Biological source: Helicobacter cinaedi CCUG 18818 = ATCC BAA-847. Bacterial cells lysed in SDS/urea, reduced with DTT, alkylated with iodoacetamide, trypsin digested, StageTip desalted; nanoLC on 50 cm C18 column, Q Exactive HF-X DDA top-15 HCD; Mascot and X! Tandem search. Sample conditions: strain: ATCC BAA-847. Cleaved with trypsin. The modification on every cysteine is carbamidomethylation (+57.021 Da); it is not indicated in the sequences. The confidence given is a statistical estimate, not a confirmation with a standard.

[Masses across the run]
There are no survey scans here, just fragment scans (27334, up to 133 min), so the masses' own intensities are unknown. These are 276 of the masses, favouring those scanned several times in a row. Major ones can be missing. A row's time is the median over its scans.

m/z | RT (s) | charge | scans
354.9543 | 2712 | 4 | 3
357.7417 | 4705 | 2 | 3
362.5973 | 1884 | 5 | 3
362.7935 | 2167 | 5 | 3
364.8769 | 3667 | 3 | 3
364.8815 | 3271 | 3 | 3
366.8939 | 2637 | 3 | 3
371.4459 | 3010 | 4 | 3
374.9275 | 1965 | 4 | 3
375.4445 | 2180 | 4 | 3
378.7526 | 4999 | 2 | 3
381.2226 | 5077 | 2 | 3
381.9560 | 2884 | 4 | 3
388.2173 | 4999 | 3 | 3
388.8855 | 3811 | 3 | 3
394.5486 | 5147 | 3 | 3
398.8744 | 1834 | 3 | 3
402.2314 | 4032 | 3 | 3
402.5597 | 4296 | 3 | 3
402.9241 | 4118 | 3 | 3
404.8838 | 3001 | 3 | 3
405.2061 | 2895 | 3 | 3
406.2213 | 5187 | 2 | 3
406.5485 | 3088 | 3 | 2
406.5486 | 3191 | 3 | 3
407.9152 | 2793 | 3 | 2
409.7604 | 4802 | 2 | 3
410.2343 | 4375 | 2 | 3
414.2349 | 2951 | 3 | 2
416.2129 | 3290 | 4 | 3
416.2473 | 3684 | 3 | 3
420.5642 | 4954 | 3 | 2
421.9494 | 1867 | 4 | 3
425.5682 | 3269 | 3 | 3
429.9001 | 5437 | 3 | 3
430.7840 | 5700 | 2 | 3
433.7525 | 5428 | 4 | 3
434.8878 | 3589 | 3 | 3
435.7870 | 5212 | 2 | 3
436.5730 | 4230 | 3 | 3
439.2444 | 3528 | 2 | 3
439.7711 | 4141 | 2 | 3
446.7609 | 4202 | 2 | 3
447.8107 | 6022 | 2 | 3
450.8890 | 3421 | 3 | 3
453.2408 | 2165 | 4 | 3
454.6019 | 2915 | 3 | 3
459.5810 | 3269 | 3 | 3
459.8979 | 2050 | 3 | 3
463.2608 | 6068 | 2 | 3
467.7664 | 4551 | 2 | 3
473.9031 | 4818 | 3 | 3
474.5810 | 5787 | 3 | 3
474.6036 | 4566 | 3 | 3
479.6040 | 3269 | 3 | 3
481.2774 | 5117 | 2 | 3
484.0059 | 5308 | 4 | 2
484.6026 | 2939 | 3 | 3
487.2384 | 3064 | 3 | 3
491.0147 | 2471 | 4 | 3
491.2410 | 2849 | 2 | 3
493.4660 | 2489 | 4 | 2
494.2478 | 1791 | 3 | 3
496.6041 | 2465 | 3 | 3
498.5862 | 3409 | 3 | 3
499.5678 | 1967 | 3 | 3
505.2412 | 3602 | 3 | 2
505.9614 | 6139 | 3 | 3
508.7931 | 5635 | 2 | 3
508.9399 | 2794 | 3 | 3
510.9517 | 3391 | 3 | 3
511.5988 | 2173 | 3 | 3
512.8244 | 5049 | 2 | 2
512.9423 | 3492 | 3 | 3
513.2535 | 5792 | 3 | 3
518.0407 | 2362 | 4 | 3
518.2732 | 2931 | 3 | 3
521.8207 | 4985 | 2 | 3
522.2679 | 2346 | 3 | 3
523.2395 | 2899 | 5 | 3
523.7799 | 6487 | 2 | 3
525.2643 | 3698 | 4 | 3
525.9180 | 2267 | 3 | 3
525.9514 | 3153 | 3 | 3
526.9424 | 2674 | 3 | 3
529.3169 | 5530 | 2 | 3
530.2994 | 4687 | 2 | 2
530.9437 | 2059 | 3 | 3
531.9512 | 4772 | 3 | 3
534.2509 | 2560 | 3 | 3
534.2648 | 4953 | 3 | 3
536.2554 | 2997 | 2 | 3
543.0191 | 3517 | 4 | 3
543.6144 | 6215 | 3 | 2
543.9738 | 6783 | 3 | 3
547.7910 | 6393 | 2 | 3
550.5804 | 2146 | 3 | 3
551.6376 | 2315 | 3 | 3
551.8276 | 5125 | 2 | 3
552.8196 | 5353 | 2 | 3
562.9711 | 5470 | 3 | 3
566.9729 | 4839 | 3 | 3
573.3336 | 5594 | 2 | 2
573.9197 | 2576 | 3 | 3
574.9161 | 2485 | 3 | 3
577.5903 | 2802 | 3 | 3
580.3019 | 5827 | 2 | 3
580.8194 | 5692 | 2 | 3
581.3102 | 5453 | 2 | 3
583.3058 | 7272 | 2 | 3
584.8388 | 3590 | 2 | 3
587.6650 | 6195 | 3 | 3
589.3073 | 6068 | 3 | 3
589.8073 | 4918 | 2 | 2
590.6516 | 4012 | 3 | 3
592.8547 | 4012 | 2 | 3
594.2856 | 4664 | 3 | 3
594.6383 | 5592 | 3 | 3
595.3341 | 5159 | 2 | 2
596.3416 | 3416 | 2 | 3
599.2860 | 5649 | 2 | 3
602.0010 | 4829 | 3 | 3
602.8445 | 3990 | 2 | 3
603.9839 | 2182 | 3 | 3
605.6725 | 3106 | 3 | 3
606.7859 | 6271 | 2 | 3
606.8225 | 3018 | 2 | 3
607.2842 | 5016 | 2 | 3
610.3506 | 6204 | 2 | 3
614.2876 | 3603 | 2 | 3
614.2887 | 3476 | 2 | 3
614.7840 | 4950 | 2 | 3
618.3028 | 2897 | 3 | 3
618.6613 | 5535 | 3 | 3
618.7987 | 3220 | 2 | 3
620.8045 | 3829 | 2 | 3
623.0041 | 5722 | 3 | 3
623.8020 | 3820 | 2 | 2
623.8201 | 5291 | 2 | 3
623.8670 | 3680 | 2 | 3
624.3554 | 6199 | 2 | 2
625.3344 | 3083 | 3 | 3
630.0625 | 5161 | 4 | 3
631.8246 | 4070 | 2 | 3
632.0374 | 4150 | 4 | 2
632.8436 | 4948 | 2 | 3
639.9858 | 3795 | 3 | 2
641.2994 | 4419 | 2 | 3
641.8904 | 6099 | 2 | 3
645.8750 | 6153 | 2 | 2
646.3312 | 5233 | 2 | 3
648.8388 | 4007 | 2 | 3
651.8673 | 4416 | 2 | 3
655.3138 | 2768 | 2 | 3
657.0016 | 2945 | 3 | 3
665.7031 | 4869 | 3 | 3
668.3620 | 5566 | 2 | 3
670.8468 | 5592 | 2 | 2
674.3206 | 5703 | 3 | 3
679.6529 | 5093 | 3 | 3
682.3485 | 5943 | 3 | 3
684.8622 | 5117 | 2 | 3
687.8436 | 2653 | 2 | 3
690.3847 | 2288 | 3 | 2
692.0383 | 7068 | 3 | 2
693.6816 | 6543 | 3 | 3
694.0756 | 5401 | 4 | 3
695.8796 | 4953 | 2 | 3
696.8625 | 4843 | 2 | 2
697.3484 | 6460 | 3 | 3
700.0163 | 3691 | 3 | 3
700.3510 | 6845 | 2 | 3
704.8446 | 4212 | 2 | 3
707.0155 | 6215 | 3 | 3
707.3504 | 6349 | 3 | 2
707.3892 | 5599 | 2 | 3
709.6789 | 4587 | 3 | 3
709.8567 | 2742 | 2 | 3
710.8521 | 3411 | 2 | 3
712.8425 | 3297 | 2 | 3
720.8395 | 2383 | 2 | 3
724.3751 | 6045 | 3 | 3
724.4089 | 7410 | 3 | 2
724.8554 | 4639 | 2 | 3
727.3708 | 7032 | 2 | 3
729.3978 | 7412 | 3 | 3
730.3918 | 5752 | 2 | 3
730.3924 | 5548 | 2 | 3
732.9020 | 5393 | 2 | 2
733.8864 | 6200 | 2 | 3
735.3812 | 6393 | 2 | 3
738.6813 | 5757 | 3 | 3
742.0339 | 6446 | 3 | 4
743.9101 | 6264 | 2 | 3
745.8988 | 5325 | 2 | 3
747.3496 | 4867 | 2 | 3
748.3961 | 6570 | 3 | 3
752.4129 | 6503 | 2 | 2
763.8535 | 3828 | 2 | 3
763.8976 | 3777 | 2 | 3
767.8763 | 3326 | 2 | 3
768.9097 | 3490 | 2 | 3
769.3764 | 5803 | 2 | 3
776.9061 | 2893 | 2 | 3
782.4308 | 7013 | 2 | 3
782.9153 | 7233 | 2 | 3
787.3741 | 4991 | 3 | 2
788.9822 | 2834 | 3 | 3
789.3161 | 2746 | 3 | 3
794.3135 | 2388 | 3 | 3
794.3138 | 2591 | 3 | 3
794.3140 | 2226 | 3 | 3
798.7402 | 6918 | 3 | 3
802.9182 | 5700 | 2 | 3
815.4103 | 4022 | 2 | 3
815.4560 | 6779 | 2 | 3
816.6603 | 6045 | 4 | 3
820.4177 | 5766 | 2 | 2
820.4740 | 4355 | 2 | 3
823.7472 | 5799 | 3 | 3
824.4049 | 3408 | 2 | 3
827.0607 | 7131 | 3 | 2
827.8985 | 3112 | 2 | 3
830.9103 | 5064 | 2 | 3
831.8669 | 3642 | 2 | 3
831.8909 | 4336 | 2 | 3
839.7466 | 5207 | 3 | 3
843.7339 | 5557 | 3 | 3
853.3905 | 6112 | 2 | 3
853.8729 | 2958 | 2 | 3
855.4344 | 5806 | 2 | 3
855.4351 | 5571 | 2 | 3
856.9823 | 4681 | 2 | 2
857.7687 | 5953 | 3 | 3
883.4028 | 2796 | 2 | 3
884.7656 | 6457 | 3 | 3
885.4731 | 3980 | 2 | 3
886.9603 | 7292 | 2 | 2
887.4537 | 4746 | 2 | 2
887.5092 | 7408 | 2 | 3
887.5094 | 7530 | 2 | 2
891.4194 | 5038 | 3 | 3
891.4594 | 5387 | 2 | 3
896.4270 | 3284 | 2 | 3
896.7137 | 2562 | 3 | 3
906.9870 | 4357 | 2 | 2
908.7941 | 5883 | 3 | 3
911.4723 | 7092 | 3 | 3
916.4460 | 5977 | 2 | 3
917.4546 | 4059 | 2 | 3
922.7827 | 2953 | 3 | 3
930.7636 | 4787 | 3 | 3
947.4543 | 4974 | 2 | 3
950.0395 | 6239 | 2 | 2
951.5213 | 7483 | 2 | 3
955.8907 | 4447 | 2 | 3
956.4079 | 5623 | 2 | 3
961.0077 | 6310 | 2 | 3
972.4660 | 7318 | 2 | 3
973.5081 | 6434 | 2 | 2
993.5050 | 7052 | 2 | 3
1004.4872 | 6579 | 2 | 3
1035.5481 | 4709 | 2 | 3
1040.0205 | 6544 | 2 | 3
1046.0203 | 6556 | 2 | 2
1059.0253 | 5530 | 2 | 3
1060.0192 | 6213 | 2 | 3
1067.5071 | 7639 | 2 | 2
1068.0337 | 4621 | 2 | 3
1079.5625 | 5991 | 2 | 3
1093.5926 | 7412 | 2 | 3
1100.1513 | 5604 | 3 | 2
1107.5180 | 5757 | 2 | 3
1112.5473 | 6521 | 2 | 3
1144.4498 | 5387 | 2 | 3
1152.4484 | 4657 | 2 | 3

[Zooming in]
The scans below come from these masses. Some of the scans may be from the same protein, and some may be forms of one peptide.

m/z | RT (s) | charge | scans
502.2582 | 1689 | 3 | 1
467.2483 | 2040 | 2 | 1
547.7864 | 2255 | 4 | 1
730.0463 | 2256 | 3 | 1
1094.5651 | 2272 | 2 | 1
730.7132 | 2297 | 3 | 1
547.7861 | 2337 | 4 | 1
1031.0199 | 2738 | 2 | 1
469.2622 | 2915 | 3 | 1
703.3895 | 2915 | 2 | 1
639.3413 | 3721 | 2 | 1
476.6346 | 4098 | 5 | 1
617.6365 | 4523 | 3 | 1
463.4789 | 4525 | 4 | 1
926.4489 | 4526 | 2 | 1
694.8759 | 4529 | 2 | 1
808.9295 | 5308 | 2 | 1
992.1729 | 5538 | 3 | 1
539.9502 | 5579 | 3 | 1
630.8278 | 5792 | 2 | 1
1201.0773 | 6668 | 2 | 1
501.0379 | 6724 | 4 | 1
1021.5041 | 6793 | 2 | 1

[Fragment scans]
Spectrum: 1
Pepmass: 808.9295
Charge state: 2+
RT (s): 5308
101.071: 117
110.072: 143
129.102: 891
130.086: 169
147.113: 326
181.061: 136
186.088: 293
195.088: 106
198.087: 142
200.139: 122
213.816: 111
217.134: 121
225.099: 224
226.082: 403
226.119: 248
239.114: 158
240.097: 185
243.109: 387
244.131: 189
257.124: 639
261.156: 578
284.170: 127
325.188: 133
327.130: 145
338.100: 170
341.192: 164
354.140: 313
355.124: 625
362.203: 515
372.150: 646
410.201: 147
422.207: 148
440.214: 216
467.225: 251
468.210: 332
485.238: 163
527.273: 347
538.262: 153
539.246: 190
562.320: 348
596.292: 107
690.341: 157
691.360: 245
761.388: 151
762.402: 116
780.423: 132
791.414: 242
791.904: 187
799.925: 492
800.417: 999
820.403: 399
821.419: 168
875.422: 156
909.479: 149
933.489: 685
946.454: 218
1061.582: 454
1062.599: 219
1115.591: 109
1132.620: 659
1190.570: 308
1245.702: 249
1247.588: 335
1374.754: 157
Best candidate: QNEIAKLEESLTNK - 99%
From: Ubiquinol cytochrome c oxidoreductase (HCBAA847_0085, A0AAI8MKV5)
Fragment ions: 101.071 is a1+; 129.102 is y1-H2O+; 130.086 is y1-NH3+; 147.113 is y1+; 200.139 is AK internal; 225.099 is b2-H2O+; 226.082 is b2-NH3+; 243.109 is b2+; 244.131 is y2-NH3+; 261.156 is y2+; 354.140 is b3-H2O+; 355.124 is b3-NH3+; 362.203 is y3+; 372.150 is b3+; 467.225 is b4-H2O+; 468.210 is b4-NH3+; 485.238 is b4+; 538.262 is b5-H2O+; 539.246 is b5-NH3+; 562.320 is y5+; 691.360 is y6+; 780.423 is b7-NH3+; 799.925 is parent-H2O++; 800.417 is parent-NH3++; 820.403 is y7+; 933.489 is y8+; 1061.582 is y9+; 1115.591 is y10-NH3+; 1132.620 is y10+; 1245.702 is y11+; 1374.754 is y12+
Looks chimeric with: QGALGPFANAYWGHK (2+, m/z 808.90): 186.088 is b2+; 257.124 is b3+; 284.170 is y2+; 341.192 is y3+; 527.273 is y4+; 946.454 is y8+; 1190.570 is y10+; 1247.588 is y11+

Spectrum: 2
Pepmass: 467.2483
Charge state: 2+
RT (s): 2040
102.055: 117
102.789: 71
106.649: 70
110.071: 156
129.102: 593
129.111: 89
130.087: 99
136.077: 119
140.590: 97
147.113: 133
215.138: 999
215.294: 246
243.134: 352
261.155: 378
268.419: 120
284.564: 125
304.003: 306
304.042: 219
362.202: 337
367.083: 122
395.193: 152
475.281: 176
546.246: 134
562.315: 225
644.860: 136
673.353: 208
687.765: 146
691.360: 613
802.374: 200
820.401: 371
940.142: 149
Relative to scan 1, the neutral mass is about 683.36 Da lighter. The peaks in common include that scan's y1+, y2+, y3+, y5+, y6+ and y7+.
Best candidate: LEESLTNK - 99%
From: Ubiquinol cytochrome c oxidoreductase (HCBAA847_0085, A0AAI8MKV5)
Fragment ions: 102.055 is imm(E); 129.102 is y1-H2O+; 130.087 is y1-NH3+; 147.113 is y1+; 215.138 is a2+; 243.134 is b2+; 261.155 is y2+; 362.202 is y3+; 475.281 is y4+; 562.315 is y5+; 691.360 is y6+; 820.401 is y7+

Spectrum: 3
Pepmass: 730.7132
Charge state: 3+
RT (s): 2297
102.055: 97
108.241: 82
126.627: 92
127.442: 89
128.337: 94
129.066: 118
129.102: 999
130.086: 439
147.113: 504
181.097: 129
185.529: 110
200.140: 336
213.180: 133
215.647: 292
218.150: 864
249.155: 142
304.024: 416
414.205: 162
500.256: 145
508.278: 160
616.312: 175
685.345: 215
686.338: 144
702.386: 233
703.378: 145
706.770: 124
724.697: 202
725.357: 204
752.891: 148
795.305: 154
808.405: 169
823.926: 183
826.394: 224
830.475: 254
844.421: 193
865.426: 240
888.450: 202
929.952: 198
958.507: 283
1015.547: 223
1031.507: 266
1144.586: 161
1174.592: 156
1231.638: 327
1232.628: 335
Best candidate: KGNIENSTLSEGQKQNEIAK at M+2 - 99%
From: Ubiquinol cytochrome c oxidoreductase (HCBAA847_0085, A0AAI8MKV5)
Fragment ions: 102.055 is imm(E); 129.102 is y1-H2O+; 130.086 is y1-NH3+; 147.113 is y1+; 200.140 is y2-H2O+; 218.150 is y2+; 414.205 is b8-NH3++; 508.278 is y9++; 616.312 is y11++; 685.345 is y6-NH3+; 702.386 is y6+; 725.357 is b7-H2O+; 823.926 is y15++; 826.394 is b8-H2O+; 830.475 is y7+; 844.421 is b8+; 888.450 is y16++; 1015.547 is y9+; 1144.586 is y10+; 1231.638 is y11+

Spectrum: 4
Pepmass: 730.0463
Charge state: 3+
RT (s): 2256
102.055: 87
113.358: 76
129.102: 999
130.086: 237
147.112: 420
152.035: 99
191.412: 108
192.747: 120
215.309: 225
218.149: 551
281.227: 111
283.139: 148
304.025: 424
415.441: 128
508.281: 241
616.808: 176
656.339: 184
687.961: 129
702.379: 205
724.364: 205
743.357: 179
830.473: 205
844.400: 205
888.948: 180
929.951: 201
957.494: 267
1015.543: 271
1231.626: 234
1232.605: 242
Best candidate: KGNIENSTLSEGQKQNEIAK - 90%
From: Ubiquinol cytochrome c oxidoreductase (HCBAA847_0085, A0AAI8MKV5)
Fragment ions: 102.055 is imm(E); 129.102 is y1-H2O+; 130.086 is y1-NH3+; 147.112 is y1+; 218.149 is y2+; 283.139 is b3-NH3+; 508.281 is y9++; 656.339 is b6+; 702.379 is y6+; 724.364 is parent-NH3+++; 743.357 is b7+; 830.473 is y7+; 844.400 is b8+; 957.494 is b9+; 1015.543 is y9+; 1231.626 is y11+

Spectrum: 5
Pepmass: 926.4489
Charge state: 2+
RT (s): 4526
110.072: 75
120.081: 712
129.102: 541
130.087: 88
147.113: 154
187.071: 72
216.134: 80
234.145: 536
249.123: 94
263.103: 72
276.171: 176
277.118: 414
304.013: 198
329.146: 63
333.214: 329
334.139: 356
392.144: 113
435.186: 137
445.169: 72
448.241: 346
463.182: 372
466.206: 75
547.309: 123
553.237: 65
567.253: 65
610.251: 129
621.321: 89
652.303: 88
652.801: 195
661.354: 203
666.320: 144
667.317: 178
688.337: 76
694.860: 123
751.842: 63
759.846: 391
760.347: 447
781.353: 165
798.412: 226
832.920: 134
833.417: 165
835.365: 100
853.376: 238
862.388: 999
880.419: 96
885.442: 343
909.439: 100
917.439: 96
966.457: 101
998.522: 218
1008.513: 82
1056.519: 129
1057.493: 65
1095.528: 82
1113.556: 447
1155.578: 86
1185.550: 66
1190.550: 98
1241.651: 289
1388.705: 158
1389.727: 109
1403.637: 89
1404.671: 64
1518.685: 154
Best candidate: ADFEFKDLSHNVDVSK at M+1 - 99%
From: Ubiquinol cytochrome c oxidoreductase (HCBAA847_0085, A0AAI8MKV5)
Fragment ions: 110.072 is imm(H); 120.081 is imm(F); 129.102 is y1-H2O+; 130.087 is y1-NH3+; 147.113 is y1+; 187.071 is b2+; 216.134 is y2-H2O+; 234.145 is y2+; 249.123 is FE-CO internal; 263.103 is DF internal; 276.171 is FK internal; 277.118 is FE internal; 329.146 is NVD internal; 333.214 is y3+; 334.139 is b3+; 392.144 is DFE internal; 435.186 is a4+; 445.169 is b4-H2O+; 448.241 is y4+; 463.182 is b4+; 466.206 is HNVD internal; 547.309 is y5+; 610.251 is b5+; 621.321 is y11++; 652.801 is b11++; 661.354 is y6+; 694.860 is y12++; 759.846 is b13++; 760.347 is b13++ M+1; 798.412 is y7+; 832.920 is y14++; 833.417 is y14++ M+1; 835.365 is b7-H2O+; 853.376 is b7+; 885.442 is y8+; 917.439 is parent-NH3++; 966.457 is b8+; 998.522 is y9+; 1113.556 is y10+; 1190.550 is b10+; 1241.651 is y11+; 1388.705 is y12+; 1518.685 is b13+

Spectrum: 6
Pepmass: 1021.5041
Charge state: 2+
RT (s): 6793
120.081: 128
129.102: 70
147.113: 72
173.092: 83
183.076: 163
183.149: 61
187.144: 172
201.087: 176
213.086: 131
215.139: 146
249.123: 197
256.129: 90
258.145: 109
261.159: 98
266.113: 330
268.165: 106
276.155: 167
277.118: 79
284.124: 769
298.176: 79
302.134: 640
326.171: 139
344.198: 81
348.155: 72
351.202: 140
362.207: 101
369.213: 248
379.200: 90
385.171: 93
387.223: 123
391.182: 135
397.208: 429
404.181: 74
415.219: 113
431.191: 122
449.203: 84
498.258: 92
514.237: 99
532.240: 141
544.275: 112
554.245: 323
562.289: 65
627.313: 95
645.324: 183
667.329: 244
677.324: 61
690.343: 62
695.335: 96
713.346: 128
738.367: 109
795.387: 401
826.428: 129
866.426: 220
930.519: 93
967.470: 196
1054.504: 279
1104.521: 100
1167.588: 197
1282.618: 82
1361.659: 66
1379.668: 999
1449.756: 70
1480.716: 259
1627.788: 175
Best candidate: EATIFTPDLSTAGAIYDEK - 99%
From: Ubiquinol cytochrome c oxidoreductase (HCBAA847_0085, A0AAI8MKV5)
Fragment ions: 120.081 is imm(F); 129.102 is y1-H2O+; 147.113 is y1+; 173.092 is a2+; 183.076 is b2-H2O+; 187.144 is TI-CO internal; 201.087 is b2+; 213.086 is PD internal; 215.139 is TI internal; 249.123 is FT internal; 258.145 is y2-H2O+; 261.159 is IF internal; 276.155 is y2+; 284.124 is b3-H2O+; 302.134 is b3+; 326.171 is PDL internal; 344.198 is TIF-H2O internal; 362.207 is TIF internal; 387.223 is a4+; 391.182 is y3+; 397.208 is b4-H2O+; 415.219 is b4+; 544.275 is b5-H2O+; 554.245 is y4+; 562.289 is b5+; 645.324 is b6-H2O+; 667.329 is y5+; 690.343 is y13++; 738.367 is y6+; 795.387 is y7+; 866.426 is y8+; 967.470 is y9+; 1054.504 is y10+; 1167.588 is y11+; 1282.618 is y12+; 1361.659 is y13-H2O+; 1379.668 is y13+; 1480.716 is y14+; 1627.788 is y15+

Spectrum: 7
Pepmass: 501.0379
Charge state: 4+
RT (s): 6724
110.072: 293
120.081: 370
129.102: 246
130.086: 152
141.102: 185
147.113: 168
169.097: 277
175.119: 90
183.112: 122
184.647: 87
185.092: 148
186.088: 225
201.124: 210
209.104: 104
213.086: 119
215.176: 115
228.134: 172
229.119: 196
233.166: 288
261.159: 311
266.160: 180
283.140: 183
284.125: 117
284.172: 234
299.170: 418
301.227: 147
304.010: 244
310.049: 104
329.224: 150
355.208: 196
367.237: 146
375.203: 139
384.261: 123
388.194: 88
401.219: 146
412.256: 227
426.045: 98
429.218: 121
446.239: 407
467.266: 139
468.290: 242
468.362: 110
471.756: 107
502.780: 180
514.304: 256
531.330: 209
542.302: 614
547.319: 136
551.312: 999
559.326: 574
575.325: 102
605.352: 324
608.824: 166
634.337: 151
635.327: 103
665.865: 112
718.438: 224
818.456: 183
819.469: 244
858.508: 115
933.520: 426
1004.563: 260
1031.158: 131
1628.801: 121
Best candidate: FLANLIIDPANTLHLAHK - 99%
From: Ubiquinol cytochrome c oxidoreductase (HCBAA847_0085, A0AAI8MKV5)
Fragment ions: 110.072 is imm(H); 120.081 is imm(F); 129.102 is y1-H2O+; 130.086 is y1-NH3+; 141.102 is PA-CO internal; 147.113 is y1+; 169.097 is PA internal; 185.092 is DP-CO internal; 186.088 is AN internal; 201.124 is ID-CO internal; 209.104 is AH internal; 213.086 is DP internal; 228.134 is NL internal; 229.119 is ID internal; 233.166 is a2+; 261.159 is b2+; 266.160 is y2-H2O+; 283.140 is PAN internal; 284.125 is DPA internal; 284.172 is y2+; 299.170 is LAN internal; 355.208 is y3+; 412.256 is LANL internal; 429.218 is b4-NH3+; 446.239 is b4+; 467.266 is y8++; 468.290 is y4+; 502.780 is y9++; 531.330 is a5+; 542.302 is b5-NH3+; 551.312 is y10++; 559.326 is b5+; 605.352 is y5+; 608.824 is y11++; 718.438 is y6+; 819.469 is y7+; 933.520 is y8+; 1004.563 is y9+

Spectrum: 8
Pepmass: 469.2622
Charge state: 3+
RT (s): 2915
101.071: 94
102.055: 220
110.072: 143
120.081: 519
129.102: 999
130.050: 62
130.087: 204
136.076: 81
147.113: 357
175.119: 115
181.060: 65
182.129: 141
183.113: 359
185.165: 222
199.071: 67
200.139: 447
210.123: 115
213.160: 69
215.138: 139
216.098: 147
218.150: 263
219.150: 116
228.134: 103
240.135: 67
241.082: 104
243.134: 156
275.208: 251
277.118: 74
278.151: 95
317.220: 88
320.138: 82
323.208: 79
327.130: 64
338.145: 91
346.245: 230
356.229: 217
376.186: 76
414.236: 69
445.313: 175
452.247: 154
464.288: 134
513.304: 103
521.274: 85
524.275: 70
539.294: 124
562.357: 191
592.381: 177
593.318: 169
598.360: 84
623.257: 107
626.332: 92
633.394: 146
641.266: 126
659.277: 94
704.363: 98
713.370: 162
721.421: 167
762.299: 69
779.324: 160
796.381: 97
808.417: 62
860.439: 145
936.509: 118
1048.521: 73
Best candidate: QVLESQEFVAKK - 98%
From: Ubiquinol cytochrome c oxidoreductase (HCBAA847_0085, A0AAI8MKV5)
Fragment ions: 101.071 is a1+; 102.055 is imm(E); 120.081 is imm(F); 129.102 is y1-H2O+; 130.087 is y1-NH3+; 147.113 is y1+; 200.139 is a2+; 210.123 is b2-H2O+; 228.134 is b2+; 275.208 is y2+; 323.208 is b3-H2O+; 346.245 is y3+; 376.186 is EFV internal; 445.313 is y4+; 452.247 is b4-H2O+; 524.275 is y9-H2O++; 592.381 is y5+; 721.421 is y6+; 796.381 is b7-H2O+; 936.509 is y8+; 1048.521 is y9-NH3+

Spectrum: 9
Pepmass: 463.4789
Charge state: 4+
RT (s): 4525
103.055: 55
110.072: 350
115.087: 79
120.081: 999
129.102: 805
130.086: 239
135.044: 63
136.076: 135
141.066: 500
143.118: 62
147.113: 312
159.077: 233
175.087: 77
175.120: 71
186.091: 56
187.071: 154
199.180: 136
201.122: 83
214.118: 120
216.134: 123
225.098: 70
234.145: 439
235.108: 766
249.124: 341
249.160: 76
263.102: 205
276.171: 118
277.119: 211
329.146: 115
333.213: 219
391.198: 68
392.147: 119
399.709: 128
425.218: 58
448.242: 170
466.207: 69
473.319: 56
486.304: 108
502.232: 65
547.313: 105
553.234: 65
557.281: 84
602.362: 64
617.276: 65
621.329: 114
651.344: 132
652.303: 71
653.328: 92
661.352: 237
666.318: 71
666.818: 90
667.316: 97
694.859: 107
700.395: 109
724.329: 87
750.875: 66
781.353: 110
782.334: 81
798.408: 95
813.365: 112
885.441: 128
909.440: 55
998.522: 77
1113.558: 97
Best candidate: ADFEFKDLSHNVDVSK - 99%
From: Ubiquinol cytochrome c oxidoreductase (HCBAA847_0085, A0AAI8MKV5)
Fragment ions: 110.072 is imm(H); 120.081 is imm(F); 129.102 is y1-H2O+; 130.086 is y1-NH3+; 147.113 is y1+; 159.077 is a2+; 187.071 is b2+; 201.122 is LS internal; 214.118 is NV internal; 216.134 is y2-H2O+; 225.098 is SH internal; 234.145 is y2+; 235.108 is DF-CO internal; 249.124 is FE-CO internal; 263.102 is DF internal; 276.171 is FK internal; 277.119 is FE internal; 329.146 is NVD internal; 333.213 is y3+; 391.198 is y7-NH3++; 392.147 is DFE internal; 399.709 is y7++; 448.242 is y4+; 466.207 is HNVD internal; 547.313 is y5+; 557.281 is y10++; 621.329 is y11++; 661.352 is y6+; 694.859 is y12++; 750.875 is y13-NH3++; 798.408 is y7+; 885.441 is y8+; 998.522 is y9+; 1113.558 is y10+

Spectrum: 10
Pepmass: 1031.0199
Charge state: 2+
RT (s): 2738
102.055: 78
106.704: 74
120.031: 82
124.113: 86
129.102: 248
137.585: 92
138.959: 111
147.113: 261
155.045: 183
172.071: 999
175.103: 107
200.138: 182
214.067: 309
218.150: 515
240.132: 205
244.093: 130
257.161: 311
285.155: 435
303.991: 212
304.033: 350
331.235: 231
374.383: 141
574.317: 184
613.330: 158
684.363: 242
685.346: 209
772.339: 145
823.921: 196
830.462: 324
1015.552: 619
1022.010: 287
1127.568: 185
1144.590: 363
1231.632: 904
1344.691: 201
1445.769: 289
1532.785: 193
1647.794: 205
Best candidate: GNIENSTLSEGQKQNEIAK at M+1 - 99%
From: Ubiquinol cytochrome c oxidoreductase (HCBAA847_0085, A0AAI8MKV5)
Fragment ions: 102.055 is imm(E); 129.102 is y1-H2O+; 147.113 is y1+; 155.045 is b2-NH3+; 172.071 is b2+; 200.138 is y2-H2O+; 218.150 is y2+; 244.093 is EN internal; 257.161 is a3+; 285.155 is b3+; 331.235 is y3+; 574.317 is y5+; 684.363 is y6-H2O+; 685.346 is y6-NH3+; 823.921 is y15++; 830.462 is y7+; 1015.552 is y9+; 1022.010 is parent-NH3++; 1127.568 is y10-NH3+; 1144.590 is y10+; 1231.632 is y11+; 1344.691 is y12+; 1445.769 is y13+; 1532.785 is y14+

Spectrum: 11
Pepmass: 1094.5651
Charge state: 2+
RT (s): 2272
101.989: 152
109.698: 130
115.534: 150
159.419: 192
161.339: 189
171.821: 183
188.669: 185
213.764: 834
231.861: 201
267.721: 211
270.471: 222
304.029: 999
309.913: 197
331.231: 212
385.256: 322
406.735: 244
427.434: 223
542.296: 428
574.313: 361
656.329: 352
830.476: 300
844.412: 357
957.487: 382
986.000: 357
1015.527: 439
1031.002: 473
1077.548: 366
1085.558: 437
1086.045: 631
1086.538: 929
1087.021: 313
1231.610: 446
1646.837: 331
Same neutral mass as scan 4, at another charge and at about the same time. Shared peaks include that scan's b6+, b8+, b9+, y7+, y9+ and y11+.
Best candidate: KGNIENSTLSEGQKQNEIAK - 90%
From: Ubiquinol cytochrome c oxidoreductase (HCBAA847_0085, A0AAI8MKV5)
Fragment ions: 331.231 is y3+; 542.296 is b5+; 574.313 is y5+; 656.329 is b6+; 830.476 is y7+; 844.412 is b8+; 957.487 is b9+; 986.000 is b18++; 1015.527 is y9+; 1085.558 is parent-H2O++; 1086.045 is parent-NH3++; 1086.538 is parent-NH3++ M+1; 1231.610 is y11+; 1646.837 is y15+

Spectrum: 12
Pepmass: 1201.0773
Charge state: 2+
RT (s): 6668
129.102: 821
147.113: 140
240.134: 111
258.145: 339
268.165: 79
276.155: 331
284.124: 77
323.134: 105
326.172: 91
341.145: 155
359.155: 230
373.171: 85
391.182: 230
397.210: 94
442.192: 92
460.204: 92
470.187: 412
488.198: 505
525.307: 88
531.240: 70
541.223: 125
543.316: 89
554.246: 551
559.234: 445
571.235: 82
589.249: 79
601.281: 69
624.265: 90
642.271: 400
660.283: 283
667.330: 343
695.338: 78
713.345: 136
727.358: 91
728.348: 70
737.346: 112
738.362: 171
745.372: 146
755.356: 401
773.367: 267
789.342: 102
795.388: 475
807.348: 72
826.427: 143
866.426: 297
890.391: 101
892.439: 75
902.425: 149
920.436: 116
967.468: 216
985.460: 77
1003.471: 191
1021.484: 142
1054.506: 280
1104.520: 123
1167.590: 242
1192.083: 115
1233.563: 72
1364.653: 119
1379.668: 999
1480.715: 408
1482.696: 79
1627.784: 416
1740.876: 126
Best candidate: DDKEATIFTPDLSTAGAIYDEK at M+1 - 99%
From: Ubiquinol cytochrome c oxidoreductase (HCBAA847_0085, A0AAI8MKV5)
Fragment ions: 129.102 is y1-H2O+; 147.113 is y1+; 258.145 is y2-H2O+; 276.155 is y2+; 326.172 is PDL internal; 341.145 is b3-H2O+; 359.155 is b3+; 373.171 is y3-H2O+; 391.182 is y3+; 460.204 is a4+; 470.187 is b4-H2O+; 488.198 is b4+; 531.240 is a5+; 541.223 is b5-H2O+; 554.246 is y4+; 559.234 is b5+; 642.271 is b6-H2O+; 660.283 is b6+; 667.330 is y5+; 738.362 is y6+; 745.372 is a7+; 755.356 is b7-H2O+; 773.367 is b7+; 795.388 is y7+; 866.426 is y8+; 892.439 is a8+; 902.425 is b8-H2O+; 920.436 is b8+; 967.468 is y9+; 1003.471 is b9-H2O+; 1021.484 is b9+; 1054.506 is y10+; 1167.590 is y11+; 1233.563 is b11+; 1379.668 is y13+; 1480.715 is y14+; 1627.784 is y15+; 1740.876 is y16+

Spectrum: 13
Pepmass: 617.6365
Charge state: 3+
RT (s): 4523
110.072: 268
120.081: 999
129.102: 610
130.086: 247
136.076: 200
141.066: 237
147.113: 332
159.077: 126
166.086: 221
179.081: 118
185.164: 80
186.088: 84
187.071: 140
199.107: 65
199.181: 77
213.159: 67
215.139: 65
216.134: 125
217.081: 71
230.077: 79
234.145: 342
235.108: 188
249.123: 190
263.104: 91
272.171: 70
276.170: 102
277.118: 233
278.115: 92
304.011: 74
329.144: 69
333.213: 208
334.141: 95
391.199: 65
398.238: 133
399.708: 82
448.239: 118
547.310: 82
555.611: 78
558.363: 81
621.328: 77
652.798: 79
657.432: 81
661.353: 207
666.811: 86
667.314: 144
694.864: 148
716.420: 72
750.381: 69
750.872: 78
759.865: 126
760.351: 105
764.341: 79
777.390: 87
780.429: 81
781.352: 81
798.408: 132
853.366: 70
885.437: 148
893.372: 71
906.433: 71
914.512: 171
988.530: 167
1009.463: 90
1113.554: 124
Same neutral mass as scan 9, at another charge and at about the same time. The peaks in common include scan 9's y5+, y6+, y7+, y7++, y8+, y10+, y11++ and y12++.
Best candidate: ADFEFKDLSHNVDVSK - 99%
From: Ubiquinol cytochrome c oxidoreductase (HCBAA847_0085, A0AAI8MKV5)
Fragment ions: 110.072 is imm(H); 120.081 is imm(F); 129.102 is y1-H2O+; 130.086 is y1-NH3+; 147.113 is y1+; 159.077 is a2+; 187.071 is b2+; 216.134 is y2-H2O+; 234.145 is y2+; 235.108 is DF-CO internal; 249.123 is FE-CO internal; 263.104 is DF internal; 276.170 is FK internal; 277.118 is FE internal; 329.144 is NVD internal; 333.213 is y3+; 334.141 is b3+; 391.199 is y7-NH3++; 399.708 is y7++; 448.239 is y4+; 547.310 is y5+; 555.611 is y14+++; 621.328 is y11++; 652.798 is b11++; 661.353 is y6+; 694.864 is y12++; 750.381 is y13-H2O++; 750.872 is y13-NH3++; 798.408 is y7+; 853.366 is b7+; 885.437 is y8+; 1113.554 is y10+

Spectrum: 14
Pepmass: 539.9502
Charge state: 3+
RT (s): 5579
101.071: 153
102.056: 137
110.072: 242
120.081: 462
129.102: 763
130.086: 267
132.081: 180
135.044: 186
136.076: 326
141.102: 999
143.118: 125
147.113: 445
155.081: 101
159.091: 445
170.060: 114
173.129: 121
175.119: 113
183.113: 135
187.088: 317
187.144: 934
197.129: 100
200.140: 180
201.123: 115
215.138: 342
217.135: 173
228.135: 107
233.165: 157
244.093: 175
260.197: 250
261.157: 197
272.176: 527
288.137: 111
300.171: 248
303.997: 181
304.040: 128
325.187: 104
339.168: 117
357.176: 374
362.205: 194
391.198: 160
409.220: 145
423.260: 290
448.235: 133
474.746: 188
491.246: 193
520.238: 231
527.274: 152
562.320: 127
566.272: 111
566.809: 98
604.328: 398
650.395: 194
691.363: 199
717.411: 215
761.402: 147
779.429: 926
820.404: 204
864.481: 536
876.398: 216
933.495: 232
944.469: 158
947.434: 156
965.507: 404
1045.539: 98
Relative to scan 1, the neutral mass is about 0.98 Da heavier. Shared peaks include scan 1's y1+, y2+, y3+, y5+, y6+, y7+ and y8+. Moved by the same mass: that scan's b2+ to 244.093.
Best candidate: QN[+0.9840]EIAKLEESLTNK - 70%; else Q[+0.9840]NEIAKLEESLTNK - 20%
From: Ubiquinol cytochrome c oxidoreductase (HCBAA847_0085, A0AAI8MKV5)
Fragment ions, taking the likeliest candidate: 101.071 is a1+; 102.056 is imm(E); 129.102 is y1-H2O+; 130.086 is y1-NH3+; 147.113 is y1+; 244.093 is b2+; 261.157 is y2+; 362.205 is y3+; 562.320 is y5+; 566.809 is y10++; 691.363 is y6+; 820.404 is y7+; 933.495 is y8+

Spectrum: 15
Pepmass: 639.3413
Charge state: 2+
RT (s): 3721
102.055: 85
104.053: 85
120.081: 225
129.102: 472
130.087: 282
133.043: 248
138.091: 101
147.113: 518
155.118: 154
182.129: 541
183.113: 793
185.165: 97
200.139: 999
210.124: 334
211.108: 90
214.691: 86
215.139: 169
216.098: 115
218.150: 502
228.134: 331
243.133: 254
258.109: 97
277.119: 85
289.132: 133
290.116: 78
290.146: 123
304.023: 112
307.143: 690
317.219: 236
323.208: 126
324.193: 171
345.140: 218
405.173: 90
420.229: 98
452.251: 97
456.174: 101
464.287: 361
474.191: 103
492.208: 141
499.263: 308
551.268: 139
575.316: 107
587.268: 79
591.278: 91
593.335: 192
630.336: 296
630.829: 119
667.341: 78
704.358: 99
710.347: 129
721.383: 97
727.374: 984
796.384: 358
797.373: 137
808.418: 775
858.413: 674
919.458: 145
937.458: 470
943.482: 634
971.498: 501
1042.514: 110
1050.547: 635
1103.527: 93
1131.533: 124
Relative to scan 8, this peptide measures about 128.10 Da lighter. The peaks in common include scan 8's b2+ and y1+. Moved by the same mass: that scan's y3+ to 218.150 (y2+ here), y4+ to 317.219 (y3+ here), y5+ to 464.287 (y4+ here), y6+ to 593.335 (y5+ here), y8+ to 808.418 (y7+ here).
Best candidate: QVLESQEFVAK - 99%
From: Ubiquinol cytochrome c oxidoreductase (HCBAA847_0085, A0AAI8MKV5)
Fragment ions: 102.055 is imm(E); 120.081 is imm(F); 129.102 is y1-H2O+; 130.087 is y1-NH3+; 147.113 is y1+; 200.139 is a2+; 210.124 is b2-H2O+; 211.108 is b2-NH3+; 215.139 is LE-CO internal; 216.098 is SQ internal; 218.150 is y2+; 228.134 is b2+; 243.133 is LE internal; 258.109 is QE internal; 277.119 is EF internal; 317.219 is y3+; 323.208 is b3-H2O+; 324.193 is b3-NH3+; 345.140 is ESQ internal; 452.251 is b4-H2O+; 464.287 is y4+; 492.208 is SQEF internal; 575.316 is y10++; 593.335 is y5+; 630.336 is parent-H2O++; 630.829 is parent-NH3++; 667.341 is b6-H2O+; 704.358 is y6-NH3+; 721.383 is y6+; 796.384 is b7-H2O+; 797.373 is b7-NH3+; 808.418 is y7+; 919.458 is y8-H2O+; 937.458 is y8+; 1042.514 is b9-H2O+; 1050.547 is y9+
Looks chimeric with: RLNDIDMLCK (2+, m/z 639.32): 307.143 is y2+; 420.229 is y3+; 499.263 is b4+; 551.268 is y4+; 727.374 is b6+; 858.413 is b7+; 971.498 is b8+; 1131.533 is b9+

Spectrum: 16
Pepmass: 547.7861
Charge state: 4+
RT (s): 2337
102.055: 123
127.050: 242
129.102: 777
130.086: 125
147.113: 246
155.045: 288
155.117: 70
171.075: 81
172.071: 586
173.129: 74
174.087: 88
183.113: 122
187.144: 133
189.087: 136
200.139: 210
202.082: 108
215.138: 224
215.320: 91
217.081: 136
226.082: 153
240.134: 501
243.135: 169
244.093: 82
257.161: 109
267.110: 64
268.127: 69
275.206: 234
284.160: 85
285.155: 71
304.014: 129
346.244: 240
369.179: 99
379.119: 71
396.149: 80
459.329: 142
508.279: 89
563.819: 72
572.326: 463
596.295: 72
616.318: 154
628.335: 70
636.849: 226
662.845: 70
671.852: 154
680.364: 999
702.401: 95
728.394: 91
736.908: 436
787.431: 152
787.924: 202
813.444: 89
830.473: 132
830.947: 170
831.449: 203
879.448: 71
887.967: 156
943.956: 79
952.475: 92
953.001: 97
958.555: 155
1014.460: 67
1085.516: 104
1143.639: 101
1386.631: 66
Best candidate: no confident match

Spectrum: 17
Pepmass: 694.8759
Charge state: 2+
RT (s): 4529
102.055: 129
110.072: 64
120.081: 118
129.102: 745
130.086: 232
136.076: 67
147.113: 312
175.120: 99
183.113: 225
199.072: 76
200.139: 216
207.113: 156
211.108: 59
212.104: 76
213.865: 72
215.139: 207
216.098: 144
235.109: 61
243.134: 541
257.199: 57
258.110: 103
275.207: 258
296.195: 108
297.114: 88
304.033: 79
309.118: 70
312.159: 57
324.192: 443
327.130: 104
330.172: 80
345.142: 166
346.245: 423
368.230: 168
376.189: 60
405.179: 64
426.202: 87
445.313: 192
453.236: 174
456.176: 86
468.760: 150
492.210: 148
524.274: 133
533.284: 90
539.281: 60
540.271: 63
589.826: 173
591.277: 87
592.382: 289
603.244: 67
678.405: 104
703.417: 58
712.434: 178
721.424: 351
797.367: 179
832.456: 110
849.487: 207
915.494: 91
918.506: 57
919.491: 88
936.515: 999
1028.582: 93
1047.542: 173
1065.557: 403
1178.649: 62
Relative to scan 8, the neutral mass is about 17.03 Da lighter. The peaks in common include that scan's y1+, y2+, y3+, y4+, y5+, y6+ and y8+. Shifted by that mass: that scan's b2+ to 211.108.
Best candidate: [-17.0265]-QVLESQEFVAKK - 99%
From: Ubiquinol cytochrome c oxidoreductase (HCBAA847_0085, A0AAI8MKV5)
Fragment ions: 102.055 is imm(E); 120.081 is imm(F); 129.102 is y1-H2O+; 130.086 is y1-NH3+; 147.113 is y1+; 183.113 is a2+; 200.139 is AK internal; 211.108 is b2+; 215.139 is LE-CO internal; 216.098 is SQ internal; 243.134 is LE internal; 257.199 is y2-H2O+; 258.110 is QE internal; 275.207 is y2+; 296.195 is a3+; 324.192 is b3+; 327.130 is ESQ-H2O internal; 345.142 is ESQ internal; 346.245 is y3+; 376.189 is EFV internal; 405.179 is QEF internal; 445.313 is y4+; 453.236 is b4+; 468.760 is y8++; 492.210 is SQEF internal; 524.274 is y9-H2O++; 533.284 is y9++; 540.271 is b5+; 589.826 is y10++; 592.382 is y5+; 703.417 is y6-H2O+; 721.424 is y6+; 797.367 is b7+; 832.456 is y7-NH3+; 849.487 is y7+; 918.506 is y8-H2O+; 919.491 is y8-NH3+; 936.515 is y8+; 1047.542 is y9-H2O+; 1065.557 is y9+; 1178.649 is y10+

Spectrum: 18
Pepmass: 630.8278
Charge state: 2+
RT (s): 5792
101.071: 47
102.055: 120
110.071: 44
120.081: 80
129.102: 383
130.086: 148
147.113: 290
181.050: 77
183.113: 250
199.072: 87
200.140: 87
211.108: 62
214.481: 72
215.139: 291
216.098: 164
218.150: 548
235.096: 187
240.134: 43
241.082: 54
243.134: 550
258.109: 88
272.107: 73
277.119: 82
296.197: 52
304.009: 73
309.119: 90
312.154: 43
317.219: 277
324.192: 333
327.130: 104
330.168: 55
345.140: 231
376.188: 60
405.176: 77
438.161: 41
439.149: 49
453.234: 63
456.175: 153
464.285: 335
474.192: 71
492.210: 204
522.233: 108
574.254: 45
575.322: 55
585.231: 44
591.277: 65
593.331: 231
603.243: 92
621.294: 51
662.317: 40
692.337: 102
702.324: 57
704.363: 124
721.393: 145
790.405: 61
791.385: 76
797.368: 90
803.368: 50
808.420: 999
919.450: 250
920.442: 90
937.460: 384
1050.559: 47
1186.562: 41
Against scan 15, the neutral mass is about 17.03 Da lighter. Shared peaks include scan 15's y1+, y2+, y3+, y4+, y5+, y6+, y7+ and y8+. Moved by the same mass: that scan's b2+ to 211.108.
Best candidate: [-17.0265]-QVLESQEFVAK - 99%
From: Ubiquinol cytochrome c oxidoreductase (HCBAA847_0085, A0AAI8MKV5)
Fragment ions: 101.071 is imm(Q); 102.055 is imm(E); 120.081 is imm(F); 129.102 is y1-H2O+; 130.086 is y1-NH3+; 147.113 is y1+; 183.113 is a2+; 200.140 is y2-H2O+; 211.108 is b2+; 215.139 is LE-CO internal; 216.098 is SQ internal; 218.150 is y2+; 243.134 is LE internal; 258.109 is QE internal; 277.119 is EF internal; 296.197 is a3+; 312.154 is LES-H2O internal; 317.219 is y3+; 324.192 is b3+; 327.130 is ESQ-H2O internal; 330.168 is LES internal; 345.140 is ESQ internal; 376.188 is EFV internal; 405.176 is QEF internal; 453.234 is b4+; 464.285 is y4+; 492.210 is SQEF internal; 593.331 is y5+; 704.363 is y6-NH3+; 721.393 is y6+; 790.405 is y7-H2O+; 797.368 is b7+; 808.420 is y7+; 919.450 is y8-H2O+; 920.442 is y8-NH3+; 937.460 is y8+

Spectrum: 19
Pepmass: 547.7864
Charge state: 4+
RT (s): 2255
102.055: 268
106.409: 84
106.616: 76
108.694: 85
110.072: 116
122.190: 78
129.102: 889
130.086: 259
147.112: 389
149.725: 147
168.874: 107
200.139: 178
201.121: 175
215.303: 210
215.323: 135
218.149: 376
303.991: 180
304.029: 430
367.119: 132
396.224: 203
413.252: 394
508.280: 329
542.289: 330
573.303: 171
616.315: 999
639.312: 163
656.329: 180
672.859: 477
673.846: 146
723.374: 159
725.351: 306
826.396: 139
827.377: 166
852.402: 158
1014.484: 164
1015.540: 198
The same neutral mass as scan 4, at another charge and at about the same time. Recurring here: that scan's b6+, y1+, y2+, y9+ and y9++.
Best candidate: KGNIENSTLSEGQKQNEIAK - 90%
From: Ubiquinol cytochrome c oxidoreductase (HCBAA847_0085, A0AAI8MKV5)
Fragment ions: 102.055 is imm(E); 129.102 is y1-H2O+; 130.086 is y1-NH3+; 147.112 is y1+; 200.139 is y2-H2O+; 201.121 is y2-NH3+; 218.149 is y2+; 396.224 is b4-NH3+; 413.252 is b4+; 508.280 is y9++; 542.289 is b5+; 616.315 is y11++; 639.312 is b6-NH3+; 656.329 is b6+; 672.859 is y12++; 723.374 is y13++; 725.351 is b7-H2O+; 826.396 is b8-H2O+; 827.377 is b8-NH3+; 1015.540 is y9+

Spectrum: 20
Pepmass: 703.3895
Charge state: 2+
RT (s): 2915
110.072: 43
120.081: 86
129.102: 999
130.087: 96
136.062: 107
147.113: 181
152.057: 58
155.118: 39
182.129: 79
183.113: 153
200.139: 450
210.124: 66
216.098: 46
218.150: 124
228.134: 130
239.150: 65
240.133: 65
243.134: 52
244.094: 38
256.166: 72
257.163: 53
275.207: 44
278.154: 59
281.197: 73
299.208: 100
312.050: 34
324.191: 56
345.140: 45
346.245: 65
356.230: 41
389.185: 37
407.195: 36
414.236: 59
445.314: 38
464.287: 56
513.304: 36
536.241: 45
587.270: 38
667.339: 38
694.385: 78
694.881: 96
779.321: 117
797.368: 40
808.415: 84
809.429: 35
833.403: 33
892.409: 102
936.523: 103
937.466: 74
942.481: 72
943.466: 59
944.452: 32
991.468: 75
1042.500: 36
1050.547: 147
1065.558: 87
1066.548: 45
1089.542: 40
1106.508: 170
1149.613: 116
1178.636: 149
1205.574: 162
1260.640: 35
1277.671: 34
Against scan 15, this peptide measures about 128.10 Da heavier. Shared peaks include scan 15's y1+, y2+, y4+, y7+, y8+ and y9+. Moved by the same mass: scan 15's b2+ to 356.230 (b3+ here).
Best candidate: KQVLESQEFVAK - 99%
From: Ubiquinol cytochrome c oxidoreductase (HCBAA847_0085, A0AAI8MKV5)
Fragment ions: 120.081 is imm(F); 129.102 is y1-H2O+; 130.087 is y1-NH3+; 147.113 is y1+; 200.139 is y2-H2O+; 218.150 is y2+; 239.150 is b2-H2O+; 240.133 is b2-NH3+; 257.163 is b2+; 299.208 is y3-H2O+; 345.140 is ESQ internal; 356.230 is b3+; 464.287 is y4+; 694.385 is parent-H2O++; 694.881 is parent-NH3++; 808.415 is y7+; 937.466 is y8+; 942.481 is b8+; 1050.547 is y9+; 1089.542 is b9+; 1149.613 is y10+; 1260.640 is y11-NH3+; 1277.671 is y11+

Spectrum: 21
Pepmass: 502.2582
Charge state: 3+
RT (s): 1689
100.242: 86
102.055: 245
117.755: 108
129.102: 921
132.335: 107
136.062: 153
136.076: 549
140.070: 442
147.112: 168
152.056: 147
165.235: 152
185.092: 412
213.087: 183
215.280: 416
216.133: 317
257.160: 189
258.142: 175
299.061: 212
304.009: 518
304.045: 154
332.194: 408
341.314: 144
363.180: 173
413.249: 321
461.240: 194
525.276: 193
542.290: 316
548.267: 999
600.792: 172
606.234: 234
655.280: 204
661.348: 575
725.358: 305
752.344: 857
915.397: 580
Against scan 19, the neutral mass is about 683.36 Da lighter. The peaks in common include scan 19's b4+, b5+ and y1+.
Best candidate: KGNIENSTLSEGQK - 99%
From: Ubiquinol cytochrome c oxidoreductase (HCBAA847_0085, A0AAI8MKV5)
Fragment ions: 102.055 is imm(E); 129.102 is y1-H2O+; 147.112 is y1+; 257.160 is y2-H2O+; 258.142 is y2-NH3+; 332.194 is y3+; 363.180 is b7-H2O++; 413.249 is b4+; 461.240 is y4+; 542.290 is b5+; 548.267 is y5+; 661.348 is y6+; 725.358 is b7-H2O+

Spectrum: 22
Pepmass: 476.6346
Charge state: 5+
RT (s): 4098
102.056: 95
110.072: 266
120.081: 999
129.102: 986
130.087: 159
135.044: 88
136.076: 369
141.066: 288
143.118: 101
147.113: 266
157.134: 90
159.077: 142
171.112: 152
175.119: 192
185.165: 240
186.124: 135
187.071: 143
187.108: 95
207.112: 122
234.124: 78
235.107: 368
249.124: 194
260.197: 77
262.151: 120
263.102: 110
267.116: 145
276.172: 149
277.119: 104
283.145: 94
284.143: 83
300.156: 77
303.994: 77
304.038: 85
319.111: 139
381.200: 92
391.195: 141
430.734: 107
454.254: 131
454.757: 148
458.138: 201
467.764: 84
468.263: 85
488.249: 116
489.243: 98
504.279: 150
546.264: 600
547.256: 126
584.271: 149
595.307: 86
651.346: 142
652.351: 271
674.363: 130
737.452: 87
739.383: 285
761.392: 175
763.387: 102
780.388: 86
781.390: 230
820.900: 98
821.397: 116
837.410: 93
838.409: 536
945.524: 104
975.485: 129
Best candidate: ADFEFKDLSHNVDVSKGNAER at M+1 - 99%
From: Ubiquinol cytochrome c oxidoreductase (HCBAA847_0085, A0AAI8MKV5)
Fragment ions: 102.056 is imm(E); 110.072 is imm(H); 120.081 is imm(F); 159.077 is a2+; 175.119 is y1+; 187.071 is b2+; 381.200 is y7++; 391.195 is FKD internal; 430.734 is y8++; 488.249 is y9++; 489.243 is y4+; 504.279 is FKDL internal; 546.264 is y5+; 674.363 is y6+; 761.392 is y7+; 763.387 is y14++; 820.900 is y15++; 821.397 is y15++ M+1; 975.485 is y9+

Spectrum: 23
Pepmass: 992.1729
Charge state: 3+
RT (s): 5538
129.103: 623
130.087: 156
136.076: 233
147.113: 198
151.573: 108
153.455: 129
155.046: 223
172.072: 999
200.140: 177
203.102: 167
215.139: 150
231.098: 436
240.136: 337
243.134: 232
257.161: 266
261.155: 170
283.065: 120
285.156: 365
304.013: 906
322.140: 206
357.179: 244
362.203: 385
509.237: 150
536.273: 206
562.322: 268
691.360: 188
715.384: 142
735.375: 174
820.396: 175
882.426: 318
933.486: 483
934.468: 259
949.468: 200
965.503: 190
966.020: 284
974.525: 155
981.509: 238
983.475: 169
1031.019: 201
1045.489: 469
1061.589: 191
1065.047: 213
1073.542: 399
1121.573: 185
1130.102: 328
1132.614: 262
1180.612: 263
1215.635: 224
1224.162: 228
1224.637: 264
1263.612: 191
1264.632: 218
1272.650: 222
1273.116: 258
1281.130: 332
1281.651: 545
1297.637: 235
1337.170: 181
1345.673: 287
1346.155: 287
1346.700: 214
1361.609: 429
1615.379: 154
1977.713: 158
Against scan 1, the neutral mass is about 1357.65 Da heavier. Recurring here: scan 1's y2+, y3+, y5+, y6+, y7+, y8+, y9+ and y10+.
Best candidate: GNIENSTLSEGQKQNEIAKLEESLTNK - 99%
From: Ubiquinol cytochrome c oxidoreductase (HCBAA847_0085, A0AAI8MKV5)
Fragment ions: 129.103 is y1-H2O+; 130.087 is y1-NH3+; 147.113 is y1+; 155.046 is b2-NH3+; 172.072 is b2+; 200.140 is AK internal; 215.139 is TL internal; 243.134 is IE internal; 257.161 is a3+; 261.155 is y2+; 285.156 is b3+; 357.179 is NIE internal; 362.203 is y3+; 562.322 is y5+; 691.360 is y6+; 820.396 is y7+; 933.486 is y8+; 965.503 is y17++; 1045.489 is b10+; 1061.589 is y9+; 1065.047 is y19-NH3++; 1073.542 is y19++; 1121.573 is y20-NH3++; 1130.102 is y20++; 1132.614 is y10+; 1180.612 is y21++; 1215.635 is y22-NH3++; 1272.650 is y23-NH3++; 1337.170 is y24-NH3++; 1345.673 is y24++

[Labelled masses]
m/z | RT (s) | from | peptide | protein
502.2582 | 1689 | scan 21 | KGNIENSTLSEGQK | Ubiquinol cytochrome c oxidoreductase (A0AAI8MKV5)
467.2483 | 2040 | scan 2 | LEESLTNK | Ubiquinol cytochrome c oxidoreductase (A0AAI8MKV5)
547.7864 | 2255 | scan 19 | KGNIENSTLSEGQKQNEIAK | Ubiquinol cytochrome c oxidoreductase (A0AAI8MKV5)
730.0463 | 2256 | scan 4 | KGNIENSTLSEGQKQNEIAK | Ubiquinol cytochrome c oxidoreductase (A0AAI8MKV5)
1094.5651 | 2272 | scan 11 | KGNIENSTLSEGQKQNEIAK | Ubiquinol cytochrome c oxidoreductase (A0AAI8MKV5)
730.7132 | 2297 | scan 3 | KGNIENSTLSEGQKQNEIAK at M+2 | Ubiquinol cytochrome c oxidoreductase (A0AAI8MKV5)
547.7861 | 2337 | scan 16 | unassigned | -
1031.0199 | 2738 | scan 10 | GNIENSTLSEGQKQNEIAK at M+1 | Ubiquinol cytochrome c oxidoreductase (A0AAI8MKV5)
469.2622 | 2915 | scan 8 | QVLESQEFVAKK | Ubiquinol cytochrome c oxidoreductase (A0AAI8MKV5)
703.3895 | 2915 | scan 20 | KQVLESQEFVAK | Ubiquinol cytochrome c oxidoreductase (A0AAI8MKV5)
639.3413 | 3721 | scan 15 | QVLESQEFVAK | Ubiquinol cytochrome c oxidoreductase (A0AAI8MKV5)
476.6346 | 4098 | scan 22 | ADFEFKDLSHNVDVSKGNAER at M+1 | Ubiquinol cytochrome c oxidoreductase (A0AAI8MKV5)
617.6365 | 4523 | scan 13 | ADFEFKDLSHNVDVSK | Ubiquinol cytochrome c oxidoreductase (A0AAI8MKV5)
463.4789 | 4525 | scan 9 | ADFEFKDLSHNVDVSK | Ubiquinol cytochrome c oxidoreductase (A0AAI8MKV5)
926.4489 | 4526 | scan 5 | ADFEFKDLSHNVDVSK at M+1 | Ubiquinol cytochrome c oxidoreductase (A0AAI8MKV5)
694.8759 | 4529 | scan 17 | [-17.0265]-QVLESQEFVAKK | Ubiquinol cytochrome c oxidoreductase (A0AAI8MKV5)
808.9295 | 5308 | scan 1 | QNEIAKLEESLTNK | Ubiquinol cytochrome c oxidoreductase (A0AAI8MKV5)
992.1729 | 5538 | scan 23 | GNIENSTLSEGQKQNEIAKLEESLTNK | Ubiquinol cytochrome c oxidoreductase (A0AAI8MKV5)
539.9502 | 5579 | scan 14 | QN[+0.9840]EIAKLEESLTNK (uncertain) | Ubiquinol cytochrome c oxidoreductase (A0AAI8MKV5)
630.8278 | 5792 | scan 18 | [-17.0265]-QVLESQEFVAK | Ubiquinol cytochrome c oxidoreductase (A0AAI8MKV5)
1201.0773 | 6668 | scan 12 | DDKEATIFTPDLSTAGAIYDEK at M+1 | Ubiquinol cytochrome c oxidoreductase (A0AAI8MKV5)
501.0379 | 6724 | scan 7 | FLANLIIDPANTLHLAHK | Ubiquinol cytochrome c oxidoreductase (A0AAI8MKV5)
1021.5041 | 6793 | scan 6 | EATIFTPDLSTAGAIYDEK | Ubiquinol cytochrome c oxidoreductase (A0AAI8MKV5)

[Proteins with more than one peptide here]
- Scans 1, 2, 3, 4, 5, 6, 7, 8, 9, 10, 11, 12, 13, 14, 15, 17, 18, 19, 20, 21, 22 and 23: 14 peptides of Ubiquinol cytochrome c oxidoreductase (HCBAA847_0085, A0AAI8MKV5). These scans cover residues 36-56, 87-126 and 164-203 of its 368 residues.